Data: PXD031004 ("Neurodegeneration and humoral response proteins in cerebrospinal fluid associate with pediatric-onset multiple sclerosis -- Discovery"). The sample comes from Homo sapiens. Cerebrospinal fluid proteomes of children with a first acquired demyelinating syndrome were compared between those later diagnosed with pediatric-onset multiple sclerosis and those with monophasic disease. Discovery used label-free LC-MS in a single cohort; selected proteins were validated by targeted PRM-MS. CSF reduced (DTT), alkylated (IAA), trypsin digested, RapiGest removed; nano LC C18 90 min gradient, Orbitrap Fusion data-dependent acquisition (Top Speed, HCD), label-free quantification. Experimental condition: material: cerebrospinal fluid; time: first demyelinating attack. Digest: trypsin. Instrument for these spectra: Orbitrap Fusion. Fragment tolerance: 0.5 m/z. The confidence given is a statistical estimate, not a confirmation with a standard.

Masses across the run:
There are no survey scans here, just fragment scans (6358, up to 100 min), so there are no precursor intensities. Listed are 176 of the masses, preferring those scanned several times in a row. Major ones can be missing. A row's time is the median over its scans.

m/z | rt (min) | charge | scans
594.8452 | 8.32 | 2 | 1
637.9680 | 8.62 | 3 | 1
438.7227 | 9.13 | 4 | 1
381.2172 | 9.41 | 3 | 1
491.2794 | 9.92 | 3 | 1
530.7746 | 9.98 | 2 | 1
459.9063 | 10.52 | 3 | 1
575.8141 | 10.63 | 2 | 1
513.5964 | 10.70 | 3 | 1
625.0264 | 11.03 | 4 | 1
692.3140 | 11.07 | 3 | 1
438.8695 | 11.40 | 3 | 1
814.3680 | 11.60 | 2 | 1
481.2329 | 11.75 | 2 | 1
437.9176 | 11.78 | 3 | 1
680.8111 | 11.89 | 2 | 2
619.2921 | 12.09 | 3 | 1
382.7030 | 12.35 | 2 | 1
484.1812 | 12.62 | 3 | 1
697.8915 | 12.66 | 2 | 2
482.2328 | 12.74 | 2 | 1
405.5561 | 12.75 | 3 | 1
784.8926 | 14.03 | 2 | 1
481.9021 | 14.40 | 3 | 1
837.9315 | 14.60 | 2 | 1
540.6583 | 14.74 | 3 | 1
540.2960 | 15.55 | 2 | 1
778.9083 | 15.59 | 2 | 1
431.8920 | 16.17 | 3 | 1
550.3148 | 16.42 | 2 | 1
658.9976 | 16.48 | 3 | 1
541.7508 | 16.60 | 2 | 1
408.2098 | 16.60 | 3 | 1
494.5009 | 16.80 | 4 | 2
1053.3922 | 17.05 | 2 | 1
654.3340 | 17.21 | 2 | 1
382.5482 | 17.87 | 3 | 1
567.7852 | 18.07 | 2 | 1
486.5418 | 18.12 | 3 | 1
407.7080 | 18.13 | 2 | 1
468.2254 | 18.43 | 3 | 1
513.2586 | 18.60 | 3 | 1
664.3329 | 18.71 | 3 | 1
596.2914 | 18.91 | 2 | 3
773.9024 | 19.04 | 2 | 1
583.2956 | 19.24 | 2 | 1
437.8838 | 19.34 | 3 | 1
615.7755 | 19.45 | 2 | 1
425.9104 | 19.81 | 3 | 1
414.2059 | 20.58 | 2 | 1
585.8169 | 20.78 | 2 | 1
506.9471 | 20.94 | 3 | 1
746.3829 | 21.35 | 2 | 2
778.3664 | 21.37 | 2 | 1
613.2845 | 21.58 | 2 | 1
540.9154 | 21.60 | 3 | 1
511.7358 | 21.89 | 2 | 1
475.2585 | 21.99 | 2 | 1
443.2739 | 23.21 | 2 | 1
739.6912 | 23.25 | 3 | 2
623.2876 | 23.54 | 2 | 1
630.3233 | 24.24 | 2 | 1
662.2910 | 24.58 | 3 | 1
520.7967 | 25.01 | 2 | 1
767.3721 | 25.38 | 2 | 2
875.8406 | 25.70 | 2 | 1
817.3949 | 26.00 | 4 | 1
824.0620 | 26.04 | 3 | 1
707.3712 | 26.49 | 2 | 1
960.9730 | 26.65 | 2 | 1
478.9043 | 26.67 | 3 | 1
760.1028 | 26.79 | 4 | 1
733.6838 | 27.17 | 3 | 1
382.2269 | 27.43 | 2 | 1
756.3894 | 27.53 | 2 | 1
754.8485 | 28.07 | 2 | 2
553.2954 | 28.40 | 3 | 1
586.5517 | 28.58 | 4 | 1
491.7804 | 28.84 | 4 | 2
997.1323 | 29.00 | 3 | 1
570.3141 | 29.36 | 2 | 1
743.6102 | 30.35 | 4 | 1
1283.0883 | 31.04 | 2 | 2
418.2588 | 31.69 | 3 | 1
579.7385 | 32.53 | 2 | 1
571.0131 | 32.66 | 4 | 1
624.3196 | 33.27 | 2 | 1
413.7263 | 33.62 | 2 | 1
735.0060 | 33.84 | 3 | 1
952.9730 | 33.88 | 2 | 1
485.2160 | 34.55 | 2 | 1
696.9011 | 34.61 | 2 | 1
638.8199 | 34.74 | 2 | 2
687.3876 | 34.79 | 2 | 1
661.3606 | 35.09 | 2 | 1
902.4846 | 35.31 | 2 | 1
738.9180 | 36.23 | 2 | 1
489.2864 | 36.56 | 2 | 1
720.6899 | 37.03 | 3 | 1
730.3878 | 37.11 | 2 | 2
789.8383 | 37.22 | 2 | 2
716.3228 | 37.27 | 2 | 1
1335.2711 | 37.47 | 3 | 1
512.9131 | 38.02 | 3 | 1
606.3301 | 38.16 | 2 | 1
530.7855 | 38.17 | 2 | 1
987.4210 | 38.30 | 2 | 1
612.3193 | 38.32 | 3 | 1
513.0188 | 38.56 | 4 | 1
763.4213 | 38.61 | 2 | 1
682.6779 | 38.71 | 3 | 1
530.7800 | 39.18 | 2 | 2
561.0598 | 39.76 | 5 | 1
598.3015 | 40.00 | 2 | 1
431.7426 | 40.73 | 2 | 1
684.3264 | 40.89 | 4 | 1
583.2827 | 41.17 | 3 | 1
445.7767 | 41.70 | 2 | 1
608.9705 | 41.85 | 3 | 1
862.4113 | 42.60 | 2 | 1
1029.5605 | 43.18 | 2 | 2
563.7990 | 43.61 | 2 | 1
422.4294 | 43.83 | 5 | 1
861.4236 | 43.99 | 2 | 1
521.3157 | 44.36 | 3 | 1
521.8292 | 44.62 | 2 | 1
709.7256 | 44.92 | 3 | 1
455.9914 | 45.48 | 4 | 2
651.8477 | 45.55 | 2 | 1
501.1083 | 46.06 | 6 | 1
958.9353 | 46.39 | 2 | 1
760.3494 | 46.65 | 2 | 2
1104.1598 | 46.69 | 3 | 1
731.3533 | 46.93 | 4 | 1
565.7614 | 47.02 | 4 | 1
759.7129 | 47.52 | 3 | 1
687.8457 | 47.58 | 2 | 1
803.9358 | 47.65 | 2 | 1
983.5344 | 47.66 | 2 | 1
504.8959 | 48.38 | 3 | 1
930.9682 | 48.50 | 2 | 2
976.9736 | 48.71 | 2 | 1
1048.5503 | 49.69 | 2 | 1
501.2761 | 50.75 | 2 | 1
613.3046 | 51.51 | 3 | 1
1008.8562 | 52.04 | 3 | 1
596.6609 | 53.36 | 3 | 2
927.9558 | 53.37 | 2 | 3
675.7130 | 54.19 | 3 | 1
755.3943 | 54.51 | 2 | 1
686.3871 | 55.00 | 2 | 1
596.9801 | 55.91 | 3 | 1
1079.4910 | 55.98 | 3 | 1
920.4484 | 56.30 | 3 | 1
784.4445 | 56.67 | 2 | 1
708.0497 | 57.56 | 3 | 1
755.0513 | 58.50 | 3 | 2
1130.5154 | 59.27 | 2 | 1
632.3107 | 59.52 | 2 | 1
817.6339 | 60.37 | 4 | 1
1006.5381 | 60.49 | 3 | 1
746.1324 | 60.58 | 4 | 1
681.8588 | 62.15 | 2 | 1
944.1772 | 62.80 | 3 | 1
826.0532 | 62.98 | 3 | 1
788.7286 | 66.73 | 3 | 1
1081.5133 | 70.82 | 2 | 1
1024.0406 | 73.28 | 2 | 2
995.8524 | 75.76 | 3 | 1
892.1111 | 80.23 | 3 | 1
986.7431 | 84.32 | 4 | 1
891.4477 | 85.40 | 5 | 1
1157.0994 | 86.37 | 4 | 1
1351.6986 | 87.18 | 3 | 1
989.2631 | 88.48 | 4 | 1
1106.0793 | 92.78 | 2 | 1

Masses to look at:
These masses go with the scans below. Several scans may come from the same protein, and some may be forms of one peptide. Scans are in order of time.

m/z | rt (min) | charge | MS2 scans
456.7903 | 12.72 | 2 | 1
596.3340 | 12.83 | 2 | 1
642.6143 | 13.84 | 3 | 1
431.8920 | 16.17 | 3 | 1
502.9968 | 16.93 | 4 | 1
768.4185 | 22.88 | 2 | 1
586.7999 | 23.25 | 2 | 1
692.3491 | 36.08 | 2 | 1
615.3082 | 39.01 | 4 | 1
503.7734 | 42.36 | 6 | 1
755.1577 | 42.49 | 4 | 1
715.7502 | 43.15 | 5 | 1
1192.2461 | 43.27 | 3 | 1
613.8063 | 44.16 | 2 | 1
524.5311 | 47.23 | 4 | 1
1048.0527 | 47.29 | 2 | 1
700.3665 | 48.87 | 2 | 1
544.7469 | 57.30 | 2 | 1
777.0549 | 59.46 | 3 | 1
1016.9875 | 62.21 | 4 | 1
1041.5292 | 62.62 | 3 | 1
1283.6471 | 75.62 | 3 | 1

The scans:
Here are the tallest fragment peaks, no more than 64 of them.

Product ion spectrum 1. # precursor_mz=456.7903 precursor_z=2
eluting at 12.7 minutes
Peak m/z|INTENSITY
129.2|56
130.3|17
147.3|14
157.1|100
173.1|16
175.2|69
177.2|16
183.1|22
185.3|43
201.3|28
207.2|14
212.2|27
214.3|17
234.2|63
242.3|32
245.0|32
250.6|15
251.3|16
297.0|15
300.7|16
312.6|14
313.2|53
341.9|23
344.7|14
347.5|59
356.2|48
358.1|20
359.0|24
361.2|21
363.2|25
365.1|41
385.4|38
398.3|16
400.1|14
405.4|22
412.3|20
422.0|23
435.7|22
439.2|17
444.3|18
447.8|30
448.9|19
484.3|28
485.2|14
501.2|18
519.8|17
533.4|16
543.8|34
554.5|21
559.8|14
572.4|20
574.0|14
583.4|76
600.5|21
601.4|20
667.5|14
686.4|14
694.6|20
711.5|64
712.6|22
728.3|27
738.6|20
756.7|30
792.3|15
What it could be:
* ALQVVRAR - 95%
Peaks accounted for: 157.1 a2+ or y1-H2O+, 175.2 y1+, 185.3 b2+, 251.3 y4++, 313.2 b3+, 365.1 y6++, 412.3 b4+, 447.8 p-H2O++, 501.2 y4+, 600.5 y5+, 667.5 b6+, 728.3 y6+, 738.6 b7+

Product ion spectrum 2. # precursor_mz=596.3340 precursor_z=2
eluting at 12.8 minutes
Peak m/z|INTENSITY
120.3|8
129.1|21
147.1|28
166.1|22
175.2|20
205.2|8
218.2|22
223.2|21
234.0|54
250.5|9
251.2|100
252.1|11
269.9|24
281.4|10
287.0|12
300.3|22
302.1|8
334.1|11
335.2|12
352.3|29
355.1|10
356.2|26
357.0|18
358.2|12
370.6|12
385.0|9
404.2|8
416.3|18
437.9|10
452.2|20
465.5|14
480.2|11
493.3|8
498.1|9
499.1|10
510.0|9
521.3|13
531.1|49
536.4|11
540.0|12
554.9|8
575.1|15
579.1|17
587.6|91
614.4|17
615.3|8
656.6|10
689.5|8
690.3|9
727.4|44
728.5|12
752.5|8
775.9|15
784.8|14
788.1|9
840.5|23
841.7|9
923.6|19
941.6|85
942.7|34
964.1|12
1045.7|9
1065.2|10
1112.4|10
What it could be:
* IHTILSNTHR - 99%
Peaks accounted for: 175.2 y1+, 223.2 a2+, 251.2 b2+, 334.1 b3-H2O+, 352.3 b3+, 465.5 b4+, 531.1 y9-H2O++, 540.0 y9++, 587.6 p-H2O++, 614.4 y5+, 615.3 y5+ iso1, 727.4 y6+, 728.5 y6+ iso1, 840.5 y7+, 941.6 y8+, 942.7 y8+ iso1

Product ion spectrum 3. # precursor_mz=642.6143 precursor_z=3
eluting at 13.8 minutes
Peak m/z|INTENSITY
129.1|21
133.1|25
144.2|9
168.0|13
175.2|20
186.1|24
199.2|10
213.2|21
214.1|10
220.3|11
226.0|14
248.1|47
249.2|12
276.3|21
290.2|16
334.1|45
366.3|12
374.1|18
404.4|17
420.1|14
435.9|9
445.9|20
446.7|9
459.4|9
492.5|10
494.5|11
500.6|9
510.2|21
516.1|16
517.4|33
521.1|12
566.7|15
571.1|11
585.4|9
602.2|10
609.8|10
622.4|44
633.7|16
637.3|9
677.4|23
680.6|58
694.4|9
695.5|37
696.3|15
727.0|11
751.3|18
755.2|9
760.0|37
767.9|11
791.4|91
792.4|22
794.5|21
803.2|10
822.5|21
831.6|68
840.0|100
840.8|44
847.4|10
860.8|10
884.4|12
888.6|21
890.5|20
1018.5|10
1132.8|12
What it could be:
* SC(+57.02)C(+57.02)EEQNKVNC(+57.02)LQTR - 99%
Peaks accounted for: 175.2 y1+, 248.1 b2+, 276.3 y2+, 404.4 y3+, 445.9 y7++ or b7-H2O++, 517.4 y4+, 566.7 y9++, 677.4 y5+, 695.5 y11++, 760.0 y12++, 791.4 y6+, 792.4 y6+ iso1, 840.0 y13++, 890.5 y7+, 1018.5 b8-H2O+ or y8+, 1132.8 y9+

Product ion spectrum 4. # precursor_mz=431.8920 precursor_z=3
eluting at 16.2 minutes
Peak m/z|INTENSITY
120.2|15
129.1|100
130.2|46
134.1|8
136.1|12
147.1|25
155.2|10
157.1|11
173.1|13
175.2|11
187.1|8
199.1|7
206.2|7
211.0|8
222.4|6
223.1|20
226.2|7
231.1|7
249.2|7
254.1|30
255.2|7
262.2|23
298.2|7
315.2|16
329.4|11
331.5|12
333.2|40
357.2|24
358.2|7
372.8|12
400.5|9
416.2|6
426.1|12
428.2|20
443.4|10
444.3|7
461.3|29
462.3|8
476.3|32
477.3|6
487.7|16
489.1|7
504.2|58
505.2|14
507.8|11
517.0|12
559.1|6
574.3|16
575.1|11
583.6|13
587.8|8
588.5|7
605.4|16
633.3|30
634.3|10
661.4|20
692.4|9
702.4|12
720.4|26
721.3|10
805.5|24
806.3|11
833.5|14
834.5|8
What it could be:
* RPCFESLKADK - 99%
Peaks accounted for: 120.2 Imm-F, 129.1 a1+ or y1-H2O+, 147.1 y1+, 226.2 a2+, 231.1 y4++, 254.1 b2+, 262.2 y2+, 315.2 y3-H2O+, 331.5 y6++, 333.2 y3+, 357.2 b3+, 358.2 b3+ iso1, 426.1 p-H2O+++, 461.3 y4+, 462.3 y4+ iso1, 476.3 a4+, 504.2 b4+, 505.2 b4+ iso1, 507.8 b9-H2O++, 517.0 b9++, 574.3 y5+ or b10++, 633.3 b5+, 634.3 b5+ iso1, 661.4 y6+, 702.4 b6-H2O+, 720.4 b6+, 721.3 b6+ iso1, 833.5 b7+, 834.5 b7+ iso1

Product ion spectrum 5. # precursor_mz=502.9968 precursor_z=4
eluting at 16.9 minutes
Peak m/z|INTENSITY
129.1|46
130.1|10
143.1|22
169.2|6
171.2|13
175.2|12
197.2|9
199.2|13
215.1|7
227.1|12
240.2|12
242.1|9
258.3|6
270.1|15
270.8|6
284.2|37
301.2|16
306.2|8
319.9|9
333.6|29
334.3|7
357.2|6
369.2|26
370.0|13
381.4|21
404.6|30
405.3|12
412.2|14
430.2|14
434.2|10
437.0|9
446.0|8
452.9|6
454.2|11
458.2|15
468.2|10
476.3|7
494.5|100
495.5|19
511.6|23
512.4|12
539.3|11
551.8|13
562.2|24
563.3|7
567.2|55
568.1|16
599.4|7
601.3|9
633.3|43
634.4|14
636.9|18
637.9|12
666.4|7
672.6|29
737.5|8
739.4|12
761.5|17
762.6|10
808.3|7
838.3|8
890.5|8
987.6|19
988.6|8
What it could be:
* HYQ(+0.98)HVAAVDPEKAQQMR - 98%
Peaks accounted for: 175.2 y1+, 284.2 b4++, 301.2 b2+, 306.2 y2+, 333.6 b5++, 369.2 b6++, 381.4 y6++, 404.6 b7++, 412.2 b3-H2O+, 430.2 b3+, 434.2 y3+, 454.2 b8++, 494.5 y8++, 511.6 b9++, 562.2 y4+, 563.3 y4+ iso1, 567.2 b4+, 568.1 b4+ iso1, 601.3 y10++, 633.3 y5+, 634.4 y5+ iso1, 636.9 y11++, 666.4 b5+, 672.6 y12++, 737.5 b6+, 761.5 y6+, 762.6 y6+ iso1, 808.3 b7+, 890.5 y7+, 987.6 y8+, 988.6 y8+ iso1

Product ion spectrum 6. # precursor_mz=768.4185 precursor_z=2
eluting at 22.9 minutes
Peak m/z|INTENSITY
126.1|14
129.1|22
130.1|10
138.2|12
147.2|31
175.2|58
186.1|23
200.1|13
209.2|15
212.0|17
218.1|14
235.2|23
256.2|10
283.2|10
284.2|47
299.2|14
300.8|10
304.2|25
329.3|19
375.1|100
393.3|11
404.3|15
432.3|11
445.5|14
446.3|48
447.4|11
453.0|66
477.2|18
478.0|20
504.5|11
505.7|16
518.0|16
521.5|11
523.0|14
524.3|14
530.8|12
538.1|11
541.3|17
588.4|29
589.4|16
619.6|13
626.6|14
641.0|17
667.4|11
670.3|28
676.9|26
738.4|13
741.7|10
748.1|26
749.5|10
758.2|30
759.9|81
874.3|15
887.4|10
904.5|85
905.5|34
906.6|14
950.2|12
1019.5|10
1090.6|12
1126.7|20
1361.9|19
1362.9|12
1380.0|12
What it could be:
* ALAHLLEAERQER - 99%
Peaks accounted for: 175.2 y1+, 256.2 b3+, 304.2 y2+, 375.1 b4-H2O+ or b7++, 393.3 b4+, 432.3 y3+, 588.4 y4+, 619.6 b6+, 641.0 y10++, 1126.7 y9-NH3+, 1361.9 b12+, 1362.9 b12+ iso1

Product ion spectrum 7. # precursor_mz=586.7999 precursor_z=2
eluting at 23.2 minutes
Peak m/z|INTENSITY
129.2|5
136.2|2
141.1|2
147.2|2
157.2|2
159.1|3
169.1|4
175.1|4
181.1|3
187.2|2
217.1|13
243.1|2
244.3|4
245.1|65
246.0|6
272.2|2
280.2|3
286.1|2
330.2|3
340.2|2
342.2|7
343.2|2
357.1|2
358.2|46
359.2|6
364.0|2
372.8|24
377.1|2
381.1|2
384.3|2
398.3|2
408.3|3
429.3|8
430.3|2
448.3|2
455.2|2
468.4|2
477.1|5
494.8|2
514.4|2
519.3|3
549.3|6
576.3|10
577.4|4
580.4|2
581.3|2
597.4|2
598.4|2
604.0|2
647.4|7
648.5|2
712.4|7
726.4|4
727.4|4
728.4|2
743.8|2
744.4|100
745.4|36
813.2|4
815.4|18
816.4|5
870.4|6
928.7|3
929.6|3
What it could be:
* DELAPAGTGVSR - 99%
Peaks accounted for: 175.1 y1+, 217.1 a2+, 245.1 b2+, 330.2 a3+, 358.2 b3+, 359.2 b3+ iso1, 372.8 y8++, 408.3 y9++, 429.3 b4+, 430.3 b4+ iso1, 519.3 y5+, 576.3 y6+, 577.4 y6+ iso1, 597.4 b6+, 647.4 y7+, 648.5 y7+ iso1, 726.4 y8-H2O+, 744.4 y8+, 745.4 y8+ iso1, 815.4 y9+, 816.4 y9+ iso1, 928.7 y10+

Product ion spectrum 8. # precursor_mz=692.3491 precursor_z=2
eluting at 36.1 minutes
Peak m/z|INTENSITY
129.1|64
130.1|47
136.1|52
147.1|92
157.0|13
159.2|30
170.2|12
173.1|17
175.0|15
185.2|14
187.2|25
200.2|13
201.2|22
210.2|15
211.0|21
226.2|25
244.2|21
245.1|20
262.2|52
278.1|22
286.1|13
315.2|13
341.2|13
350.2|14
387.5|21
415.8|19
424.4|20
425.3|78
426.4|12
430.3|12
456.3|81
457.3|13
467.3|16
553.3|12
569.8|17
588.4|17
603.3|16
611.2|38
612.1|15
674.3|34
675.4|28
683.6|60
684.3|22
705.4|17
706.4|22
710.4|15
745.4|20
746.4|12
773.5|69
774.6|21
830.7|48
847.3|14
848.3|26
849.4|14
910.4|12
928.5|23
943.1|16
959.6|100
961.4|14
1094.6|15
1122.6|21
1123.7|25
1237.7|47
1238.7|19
What it could be:
* RALDFAVGEYN(+0.98)K - 99%
Peaks accounted for: 129.1 a1+, 136.1 Imm-Y, 147.1 y1+, 200.2 a2+, 210.2 b2-H2O+, 244.2 y2-H2O+, 262.2 y2+, 341.2 b3+, 415.8 b8++, 425.3 y3+, 426.4 y3+ iso1, 456.3 b4+, 457.3 b4+ iso1, 603.3 b5+, 611.2 y5+, 612.1 y5+ iso1, 674.3 b6+, 683.6 p-H2O++, 710.4 y6+, 773.5 b7+, 774.6 b7+ iso1, 928.5 y8+, 959.6 b9+, 1094.6 a10+, 1122.6 b10+, 1237.7 b11+, 1238.7 b11+ iso1

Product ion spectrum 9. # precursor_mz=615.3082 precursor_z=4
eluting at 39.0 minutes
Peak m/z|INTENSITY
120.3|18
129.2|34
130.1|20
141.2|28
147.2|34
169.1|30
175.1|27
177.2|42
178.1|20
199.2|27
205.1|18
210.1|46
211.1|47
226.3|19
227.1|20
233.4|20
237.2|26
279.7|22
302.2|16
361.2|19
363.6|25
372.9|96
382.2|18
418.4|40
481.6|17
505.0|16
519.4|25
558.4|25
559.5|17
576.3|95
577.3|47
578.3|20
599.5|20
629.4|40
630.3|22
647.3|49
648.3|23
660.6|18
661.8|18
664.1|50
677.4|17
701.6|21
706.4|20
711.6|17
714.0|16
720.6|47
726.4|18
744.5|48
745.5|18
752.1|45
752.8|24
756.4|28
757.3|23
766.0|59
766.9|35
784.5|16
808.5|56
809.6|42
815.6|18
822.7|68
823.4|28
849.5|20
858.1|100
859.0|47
Against scan 7, the neutral mass is about 1285.62 Da heavier. The peaks in common include that scan's y1+, y5+, y6+, y7+, y8+, y8++ and y9+.
What it could be:
* GFPFHSSEIQRDELAPAGTGVSR - 99%
Peaks accounted for: 120.3 Imm-F, 175.1 y1+, 177.2 a2+, 205.1 b2+, 302.2 b3+, 361.2 y3+, 372.9 y8++, 418.4 y4+, 519.4 y5+, 558.4 y6-H2O+ or a5+, 576.3 y6+, 577.3 y6+ iso1, 647.3 y7+, 648.3 y7+ iso1, 701.6 b12++, 726.4 y8-H2O+, 744.5 y8+, 745.5 y8+ iso1, 752.1 y21+++, 766.0 b13++, 815.6 y9+, 822.7 b14++, 858.1 b15++

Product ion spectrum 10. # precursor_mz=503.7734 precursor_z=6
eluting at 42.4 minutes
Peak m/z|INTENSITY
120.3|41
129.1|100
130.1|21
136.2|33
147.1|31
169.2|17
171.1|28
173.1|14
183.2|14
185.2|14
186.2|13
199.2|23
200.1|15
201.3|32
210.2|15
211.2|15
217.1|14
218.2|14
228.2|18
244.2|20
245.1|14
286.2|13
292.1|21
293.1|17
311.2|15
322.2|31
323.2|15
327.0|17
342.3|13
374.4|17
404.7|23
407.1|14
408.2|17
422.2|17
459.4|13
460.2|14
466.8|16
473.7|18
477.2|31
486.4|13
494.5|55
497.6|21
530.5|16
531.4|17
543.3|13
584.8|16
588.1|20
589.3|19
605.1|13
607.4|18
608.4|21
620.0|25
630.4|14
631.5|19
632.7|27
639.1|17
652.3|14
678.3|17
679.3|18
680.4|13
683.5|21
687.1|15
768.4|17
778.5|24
What it could be:
* VVQGKEPAHLMSLFGGKPM(+15.99)IIYKGGTSR - 95%
Peaks accounted for: 120.3 Imm-F, 136.2 Imm-Y, 171.1 a2+, 199.2 b2+, 244.2 y2-H2O+, 477.2 y5+, 494.5 y14+++, 530.5 b10++, 768.4 y7+

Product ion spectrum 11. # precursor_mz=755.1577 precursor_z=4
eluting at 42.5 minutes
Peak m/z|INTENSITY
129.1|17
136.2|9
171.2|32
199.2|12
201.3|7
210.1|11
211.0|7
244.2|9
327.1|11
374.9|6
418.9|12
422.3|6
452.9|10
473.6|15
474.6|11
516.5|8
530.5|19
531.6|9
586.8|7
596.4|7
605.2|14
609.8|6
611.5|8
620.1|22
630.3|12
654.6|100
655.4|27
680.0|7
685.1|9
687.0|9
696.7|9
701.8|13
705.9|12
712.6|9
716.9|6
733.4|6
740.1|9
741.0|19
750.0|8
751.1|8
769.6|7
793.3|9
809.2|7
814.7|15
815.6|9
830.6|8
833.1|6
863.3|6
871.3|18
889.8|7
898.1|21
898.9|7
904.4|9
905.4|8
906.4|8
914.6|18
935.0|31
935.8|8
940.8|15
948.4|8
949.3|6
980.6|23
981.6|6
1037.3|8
What it could be:
* VVQGKEPAHLMSLFGGKPM(+15.99)IIYKGGTSR - 99%
Peaks accounted for: 136.2 Imm-Y, 171.2 a2+, 199.2 b2+, 327.1 b3+, 473.6 b9++, 530.5 b10++, 605.2 y6+, 741.0 y14++, 769.6 b14++, 793.3 y22+++, 809.2 b8+, 814.7 y15++, 863.3 y8-H2O+, 871.3 y16++, 898.1 y25+++, 914.6 y17++, 940.8 y26+++

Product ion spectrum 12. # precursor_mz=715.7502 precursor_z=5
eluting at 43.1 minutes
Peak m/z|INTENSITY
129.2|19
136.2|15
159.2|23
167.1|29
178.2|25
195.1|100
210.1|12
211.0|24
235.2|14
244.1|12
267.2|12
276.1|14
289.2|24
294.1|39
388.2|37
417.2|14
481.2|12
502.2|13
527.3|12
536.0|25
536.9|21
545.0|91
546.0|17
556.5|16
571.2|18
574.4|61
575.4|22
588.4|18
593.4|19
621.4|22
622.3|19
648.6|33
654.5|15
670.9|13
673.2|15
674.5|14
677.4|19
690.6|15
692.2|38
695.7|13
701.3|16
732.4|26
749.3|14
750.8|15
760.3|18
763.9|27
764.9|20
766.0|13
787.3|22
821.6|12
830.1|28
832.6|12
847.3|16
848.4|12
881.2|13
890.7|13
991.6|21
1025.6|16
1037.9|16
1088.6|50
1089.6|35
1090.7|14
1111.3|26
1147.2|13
What it could be:
* GHVGQDRVDFGQTEPHTVLFHEPGSSSVWVGGR - 99%
Peaks accounted for: 159.2 Imm-W, 167.1 a2+, 195.1 b2+, 276.1 b3-H2O+, 289.2 y3+, 294.1 b3+, 388.2 y4+, 545.0 y11++, 574.4 y5+, 575.4 y5+ iso1, 673.2 y6+, 692.2 b19+++, 732.4 b7-H2O+, 760.3 y7+, 763.9 b14++, 847.3 y8+, 881.2 b16++ or b24+++, 991.6 y10+, 1037.9 b19++, 1088.6 y11+, 1111.3 b20++

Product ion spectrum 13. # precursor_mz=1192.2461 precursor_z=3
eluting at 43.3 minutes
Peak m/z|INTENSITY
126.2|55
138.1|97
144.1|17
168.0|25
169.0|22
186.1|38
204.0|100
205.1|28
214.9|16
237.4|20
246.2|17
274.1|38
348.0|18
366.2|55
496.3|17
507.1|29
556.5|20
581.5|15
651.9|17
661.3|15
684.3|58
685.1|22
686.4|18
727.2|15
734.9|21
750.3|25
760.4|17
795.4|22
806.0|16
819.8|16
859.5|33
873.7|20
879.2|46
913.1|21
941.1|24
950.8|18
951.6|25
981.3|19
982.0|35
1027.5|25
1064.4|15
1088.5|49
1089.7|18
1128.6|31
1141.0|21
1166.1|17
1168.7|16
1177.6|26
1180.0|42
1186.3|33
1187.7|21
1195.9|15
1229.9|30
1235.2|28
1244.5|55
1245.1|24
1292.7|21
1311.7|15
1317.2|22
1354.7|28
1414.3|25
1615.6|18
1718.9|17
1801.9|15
What it could be:
* GHVGQDRVDFGQTEPHTVLFHEPGSSSVWVGGR - 90%
Peaks accounted for: 496.3 y10++, 556.5 b10++, 750.3 b7+, 760.4 y7+, 981.3 b18++, 1088.5 y11+, 1168.7 b11+, 1180.0 b21++, 1186.3 p-H2O+++, 1235.2 b22-H2O++, 1244.5 b22++, 1292.7 b23++, 1354.7 y13+

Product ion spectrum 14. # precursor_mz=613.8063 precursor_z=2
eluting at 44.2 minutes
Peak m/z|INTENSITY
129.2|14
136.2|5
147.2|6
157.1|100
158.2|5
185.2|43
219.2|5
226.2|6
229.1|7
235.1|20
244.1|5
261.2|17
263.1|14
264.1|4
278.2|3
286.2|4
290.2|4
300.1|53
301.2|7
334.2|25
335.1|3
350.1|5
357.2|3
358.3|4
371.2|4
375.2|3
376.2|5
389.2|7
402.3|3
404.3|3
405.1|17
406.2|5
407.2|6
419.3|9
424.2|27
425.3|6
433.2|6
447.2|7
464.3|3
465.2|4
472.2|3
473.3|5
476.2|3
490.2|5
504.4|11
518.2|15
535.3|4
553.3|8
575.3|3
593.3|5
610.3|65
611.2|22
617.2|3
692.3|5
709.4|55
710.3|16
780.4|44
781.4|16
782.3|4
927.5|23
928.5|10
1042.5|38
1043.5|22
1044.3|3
What it could be:
* ALDFAVGEYNK - 99%
Peaks accounted for: 129.2 y1-H2O+, 136.2 Imm-Y, 147.2 y1+, 157.1 a2+, 185.2 b2+, 244.1 y2-NH3+, 261.2 y2+, 300.1 b3+, 407.2 y3-NH3+, 419.3 a4+, 424.2 y3+, 425.3 y3+ iso1, 447.2 b4+, 464.3 y8++, 518.2 b5+, 535.3 y4-H2O+, 553.3 y4+, 593.3 y5-NH3+, 610.3 y5+, 611.2 y5+ iso1, 617.2 b6+, 692.3 y6-NH3+, 709.4 y6+, 710.3 y6+ iso1, 780.4 y7+, 781.4 y7+ iso1, 927.5 y8+, 928.5 y8+ iso1, 1042.5 y9+, 1043.5 y9+ iso1

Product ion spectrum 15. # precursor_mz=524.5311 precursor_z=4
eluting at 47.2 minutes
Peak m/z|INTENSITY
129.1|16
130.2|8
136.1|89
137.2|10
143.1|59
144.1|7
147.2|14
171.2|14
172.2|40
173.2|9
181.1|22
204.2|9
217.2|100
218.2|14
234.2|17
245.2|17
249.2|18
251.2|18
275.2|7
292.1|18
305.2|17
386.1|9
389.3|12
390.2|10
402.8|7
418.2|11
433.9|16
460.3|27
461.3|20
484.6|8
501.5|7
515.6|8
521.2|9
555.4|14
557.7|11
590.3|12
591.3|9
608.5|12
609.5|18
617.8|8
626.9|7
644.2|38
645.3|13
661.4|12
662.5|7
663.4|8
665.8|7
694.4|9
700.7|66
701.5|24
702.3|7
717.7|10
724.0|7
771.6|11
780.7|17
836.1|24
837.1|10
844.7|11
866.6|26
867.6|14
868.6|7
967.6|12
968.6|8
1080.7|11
What it could be:
* MLYQNDLHLTPTLHLTGK - 99%
Peaks accounted for: 129.1 y1-H2O+, 136.1 Imm-Y, 147.2 y1+, 204.2 y2+, 217.2 a2+, 245.2 b2+, 305.2 y3+, 418.2 y4+, 433.9 y8++, 484.6 y9++, 555.4 y5+, 609.5 y11++, 617.8 y16+++, 665.8 y12++, 780.7 y14++, 844.7 y15++, 866.6 y8+, 867.6 y8+ iso1, 967.6 y9+, 968.6 y9+ iso1, 1080.7 y10+

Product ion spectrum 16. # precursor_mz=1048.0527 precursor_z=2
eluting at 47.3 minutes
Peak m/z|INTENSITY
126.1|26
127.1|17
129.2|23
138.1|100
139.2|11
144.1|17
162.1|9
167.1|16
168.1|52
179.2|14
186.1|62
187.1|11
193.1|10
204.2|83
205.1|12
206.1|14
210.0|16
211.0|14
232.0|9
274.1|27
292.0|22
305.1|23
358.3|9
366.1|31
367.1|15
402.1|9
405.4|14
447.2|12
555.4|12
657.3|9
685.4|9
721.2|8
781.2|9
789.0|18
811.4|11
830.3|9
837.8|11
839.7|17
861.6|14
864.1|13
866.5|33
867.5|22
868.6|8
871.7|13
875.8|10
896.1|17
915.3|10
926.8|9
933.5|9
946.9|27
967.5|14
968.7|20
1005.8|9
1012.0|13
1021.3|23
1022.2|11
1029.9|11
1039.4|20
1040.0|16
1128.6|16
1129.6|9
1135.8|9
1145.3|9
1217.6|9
Same neutral mass as scan 15, in a different charge state and at about the same time. The peaks in common include that scan's y2+, y3+, y5+, y8+ and y9+.
What it could be:
* MLYQNDLHLTPTLHLTGK - 90%
Peaks accounted for: 186.1 y2-H2O+, 204.2 y2+, 305.1 y3+, 555.4 y5+, 866.5 y8+, 867.5 y8+ iso1, 967.5 y9+, 1039.4 p-H2O++, 1128.6 b9+, 1129.6 b9+ iso1, 1217.6 y11+

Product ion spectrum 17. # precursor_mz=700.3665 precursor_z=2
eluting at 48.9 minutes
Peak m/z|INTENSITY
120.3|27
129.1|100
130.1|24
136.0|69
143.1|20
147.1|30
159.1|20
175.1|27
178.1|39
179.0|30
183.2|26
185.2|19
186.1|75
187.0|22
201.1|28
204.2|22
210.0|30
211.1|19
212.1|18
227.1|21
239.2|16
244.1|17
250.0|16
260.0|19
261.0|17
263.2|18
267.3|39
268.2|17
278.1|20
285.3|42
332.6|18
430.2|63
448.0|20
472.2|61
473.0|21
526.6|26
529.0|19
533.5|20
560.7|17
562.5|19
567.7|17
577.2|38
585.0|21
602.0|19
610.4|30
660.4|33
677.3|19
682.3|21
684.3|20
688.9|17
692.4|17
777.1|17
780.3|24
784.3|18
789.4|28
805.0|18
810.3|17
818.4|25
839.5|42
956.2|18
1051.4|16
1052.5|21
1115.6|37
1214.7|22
What it could be:
* GKVYLFDFPEGK - 99%
Peaks accounted for: 120.3 Imm-F, 129.1 y1-H2O+, 136.0 Imm-Y, 147.1 y1+, 186.1 b2+, 204.2 y2+, 267.3 b3-H2O+, 285.3 b3+, 430.2 y4+, 533.5 a5+, 577.2 y5+, 692.4 y6+, 839.5 y7+, 1115.6 y9+, 1214.7 y10+

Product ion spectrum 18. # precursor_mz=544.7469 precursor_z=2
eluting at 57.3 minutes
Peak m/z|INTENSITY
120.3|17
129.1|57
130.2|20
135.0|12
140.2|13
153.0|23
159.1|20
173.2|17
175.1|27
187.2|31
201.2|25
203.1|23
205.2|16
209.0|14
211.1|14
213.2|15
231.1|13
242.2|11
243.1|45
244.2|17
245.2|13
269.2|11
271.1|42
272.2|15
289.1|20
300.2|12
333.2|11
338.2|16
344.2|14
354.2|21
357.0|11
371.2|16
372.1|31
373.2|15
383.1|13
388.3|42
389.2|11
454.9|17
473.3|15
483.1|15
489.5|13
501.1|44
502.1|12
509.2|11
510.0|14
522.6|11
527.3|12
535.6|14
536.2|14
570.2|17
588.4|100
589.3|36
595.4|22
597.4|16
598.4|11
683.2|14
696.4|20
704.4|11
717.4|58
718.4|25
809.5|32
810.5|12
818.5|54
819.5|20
What it could be:
* QQDESAPADK - 90%
Peaks accounted for: 129.1 y1-H2O+, 333.2 y3+, 344.2 a3+, 354.2 b3-H2O+, 372.1 b3+, 473.3 a4+, 501.1 y5+ or b4+, 588.4 y6+, 589.3 y6+ iso1, 717.4 y7+, 718.4 y7+ iso1

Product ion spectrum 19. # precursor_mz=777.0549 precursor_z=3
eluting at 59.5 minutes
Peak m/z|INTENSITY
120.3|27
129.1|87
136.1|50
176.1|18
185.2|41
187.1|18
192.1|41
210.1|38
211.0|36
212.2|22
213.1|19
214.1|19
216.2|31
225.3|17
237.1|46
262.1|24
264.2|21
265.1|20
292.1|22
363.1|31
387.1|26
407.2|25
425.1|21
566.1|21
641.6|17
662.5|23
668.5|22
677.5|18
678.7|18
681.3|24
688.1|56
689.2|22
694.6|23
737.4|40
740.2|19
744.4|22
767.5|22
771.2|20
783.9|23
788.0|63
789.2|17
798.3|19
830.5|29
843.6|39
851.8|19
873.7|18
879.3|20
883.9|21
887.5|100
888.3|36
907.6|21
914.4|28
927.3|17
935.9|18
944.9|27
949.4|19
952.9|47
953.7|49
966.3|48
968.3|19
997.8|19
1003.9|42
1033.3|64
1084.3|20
What it could be:
* YTC(+57.02)MAQTVVDSASKEATVLVR - 90%
Peaks accounted for: 136.1 Imm-Y, 237.1 a2+, 387.1 y3+, 407.2 b3-H2O+, 425.1 b3+, 688.1 y13++, 737.4 y14++, 771.2 p-H2O+++, 788.0 y15++, 887.5 y17++, 952.9 y18++, 1033.3 y19++

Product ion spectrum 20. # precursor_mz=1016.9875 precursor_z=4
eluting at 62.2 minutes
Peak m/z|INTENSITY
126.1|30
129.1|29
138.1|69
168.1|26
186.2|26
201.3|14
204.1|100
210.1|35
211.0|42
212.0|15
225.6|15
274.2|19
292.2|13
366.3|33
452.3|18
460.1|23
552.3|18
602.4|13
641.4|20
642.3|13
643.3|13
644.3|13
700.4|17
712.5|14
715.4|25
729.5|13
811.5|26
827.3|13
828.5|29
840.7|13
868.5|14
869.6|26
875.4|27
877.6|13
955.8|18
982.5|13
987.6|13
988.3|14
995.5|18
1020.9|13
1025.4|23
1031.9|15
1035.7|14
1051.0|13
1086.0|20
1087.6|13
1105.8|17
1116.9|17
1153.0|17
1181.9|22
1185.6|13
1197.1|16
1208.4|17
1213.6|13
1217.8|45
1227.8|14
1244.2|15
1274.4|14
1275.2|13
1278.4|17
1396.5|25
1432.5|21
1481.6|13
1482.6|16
What it could be:
* VSNGAGTMSVSLVADENPFAQGALKSEDC(+57.02)FILDHGKDGK - 90%
Peaks accounted for: 186.2 y2-H2O+, 204.1 y2+, 641.4 y6+, 700.4 b8-H2O+, 869.6 y8+, 982.5 y9+, 995.5 y18++, 1087.6 b12-NH3+ or y30+++, 1116.9 y31+++, 1185.6 b13-H2O+, 1274.4 y23++, 1396.5 y25++, 1481.6 y27++

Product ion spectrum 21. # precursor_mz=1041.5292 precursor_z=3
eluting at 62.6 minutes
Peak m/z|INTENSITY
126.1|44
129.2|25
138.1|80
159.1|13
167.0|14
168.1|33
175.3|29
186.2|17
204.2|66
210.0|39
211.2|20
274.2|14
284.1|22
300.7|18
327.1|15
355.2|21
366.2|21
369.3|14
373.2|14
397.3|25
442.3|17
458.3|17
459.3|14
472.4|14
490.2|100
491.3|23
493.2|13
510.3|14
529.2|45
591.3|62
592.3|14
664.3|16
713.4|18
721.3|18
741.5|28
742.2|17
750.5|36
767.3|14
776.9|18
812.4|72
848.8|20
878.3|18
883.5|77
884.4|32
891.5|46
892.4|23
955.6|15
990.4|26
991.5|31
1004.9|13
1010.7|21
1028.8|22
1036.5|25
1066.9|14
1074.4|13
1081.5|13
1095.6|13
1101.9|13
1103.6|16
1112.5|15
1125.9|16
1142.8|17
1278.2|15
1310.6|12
What it could be:
* TREAAPSVAPSGLSGGGGAPGELIVNWTPMSR - 90%
Peaks accounted for: 159.1 Imm-W, 175.3 y1+, 369.3 b3-H2O+, 442.3 b9++, 458.3 b4+, 490.2 y4+, 491.3 y4+ iso1, 529.2 b5+, 591.3 y5+, 592.3 y5+ iso1, 713.4 b7+, 750.5 y13++, 776.9 b18++, 812.4 b8+ or b19++, 883.5 b9+, 884.4 b9+ iso1, 891.5 y7+, 892.4 y7+ iso1, 990.4 y8+, 1010.7 b23++, 1028.8 y21++, 1066.9 b24++, 1103.6 y9+

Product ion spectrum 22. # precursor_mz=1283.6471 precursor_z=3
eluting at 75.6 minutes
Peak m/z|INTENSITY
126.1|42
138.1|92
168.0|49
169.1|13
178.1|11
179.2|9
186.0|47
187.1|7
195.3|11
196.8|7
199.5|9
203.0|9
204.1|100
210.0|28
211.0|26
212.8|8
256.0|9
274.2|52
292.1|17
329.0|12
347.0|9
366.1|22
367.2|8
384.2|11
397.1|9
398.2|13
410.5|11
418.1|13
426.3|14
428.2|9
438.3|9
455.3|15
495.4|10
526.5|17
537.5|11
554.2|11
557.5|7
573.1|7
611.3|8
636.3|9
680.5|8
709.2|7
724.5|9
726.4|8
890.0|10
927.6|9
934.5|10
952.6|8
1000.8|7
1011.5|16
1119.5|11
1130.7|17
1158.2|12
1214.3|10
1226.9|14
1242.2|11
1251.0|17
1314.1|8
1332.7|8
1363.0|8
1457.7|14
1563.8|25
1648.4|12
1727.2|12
What it could be: no reliable match

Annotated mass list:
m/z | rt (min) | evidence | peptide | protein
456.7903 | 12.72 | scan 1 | ALQVVRAR | CST3
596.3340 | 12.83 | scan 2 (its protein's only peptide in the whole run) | IHTILSNTHR | PLXDC1 (rests on one peptide)
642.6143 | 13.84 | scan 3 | SC(+57.02)C(+57.02)EEQNKVNC(+57.02)LQTR | AFM
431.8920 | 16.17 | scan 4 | RPCFESLKADK | AFM
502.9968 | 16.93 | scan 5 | HYQ(+0.98)HVAAVDPEKAQQMR | APLP1
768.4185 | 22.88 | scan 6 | ALAHLLEAERQER | PCSK1N
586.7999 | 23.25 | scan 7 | DELAPAGTGVSR | APLP1
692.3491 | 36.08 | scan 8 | RALDFAVGEYN(+0.98)K | CST3
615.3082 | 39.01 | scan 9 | GFPFHSSEIQRDELAPAGTGVSR | APLP1
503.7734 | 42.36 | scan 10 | VVQGKEPAHLMSLFGGKPM(+15.99)IIYKGGTSR | GSN
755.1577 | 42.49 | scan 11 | VVQGKEPAHLMSLFGGKPM(+15.99)IIYKGGTSR | GSN
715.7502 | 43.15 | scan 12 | GHVGQDRVDFGQTEPHTVLFHEPGSSSVWVGGR | SEMA7A
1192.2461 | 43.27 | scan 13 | GHVGQDRVDFGQTEPHTVLFHEPGSSSVWVGGR | SEMA7A
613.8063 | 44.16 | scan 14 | ALDFAVGEYNK | CST3
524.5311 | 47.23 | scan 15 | MLYQNDLHLTPTLHLTGK | CNTN2
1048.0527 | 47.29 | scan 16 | MLYQNDLHLTPTLHLTGK | CNTN2
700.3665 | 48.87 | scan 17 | GKVYLFDFPEGK | SEMA7A
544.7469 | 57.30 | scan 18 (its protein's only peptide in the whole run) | QQDESAPADK | NOL4 (rests on one peptide)
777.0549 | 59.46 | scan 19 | YTC(+57.02)MAQTVVDSASKEATVLVR | CNTN2
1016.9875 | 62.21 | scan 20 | VSNGAGTMSVSLVADENPFAQGALKSEDC(+57.02)FILDHGKDGK | GSN
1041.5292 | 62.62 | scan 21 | TREAAPSVAPSGLSGGGGAPGELIVNWTPMSR | CNTN2
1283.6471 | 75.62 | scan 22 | no label | -

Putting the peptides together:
- Scans 1, 8 and 14: 3 peptides of Cystatin-C (CST3, P01034). These scans cover residues 51-62 and 72-79 of its 146 residues.
- Scans 3 and 4: 2 peptides of Afamin (AFM, P43652). These scans cover residues 191-205 and 507-517 of its 599 residues.
- Scans 5, 7 and 9: 3 peptides of Amyloid beta precursor like protein 1 (APLP1, P51693). These scans cover residues 430-446 and 557-579 of its 650 residues.
- Scans 10, 11 and 20: 2 peptides of Gelsolin (GSN, P06396). These scans cover residues 303-341 and 526-553 of its 782 residues.
- Scans 12, 13 and 17: 2 peptides of Semaphorin-7A (SEMA7A, O75326). These scans cover residues 60-104 of its 666 residues.
- Scans 15, 16, 19 and 21: 3 peptides of Contactin-2 (CNTN2, Q02246). These scans cover residues 585-605, 705-736 and 949-966 of its 1040 residues.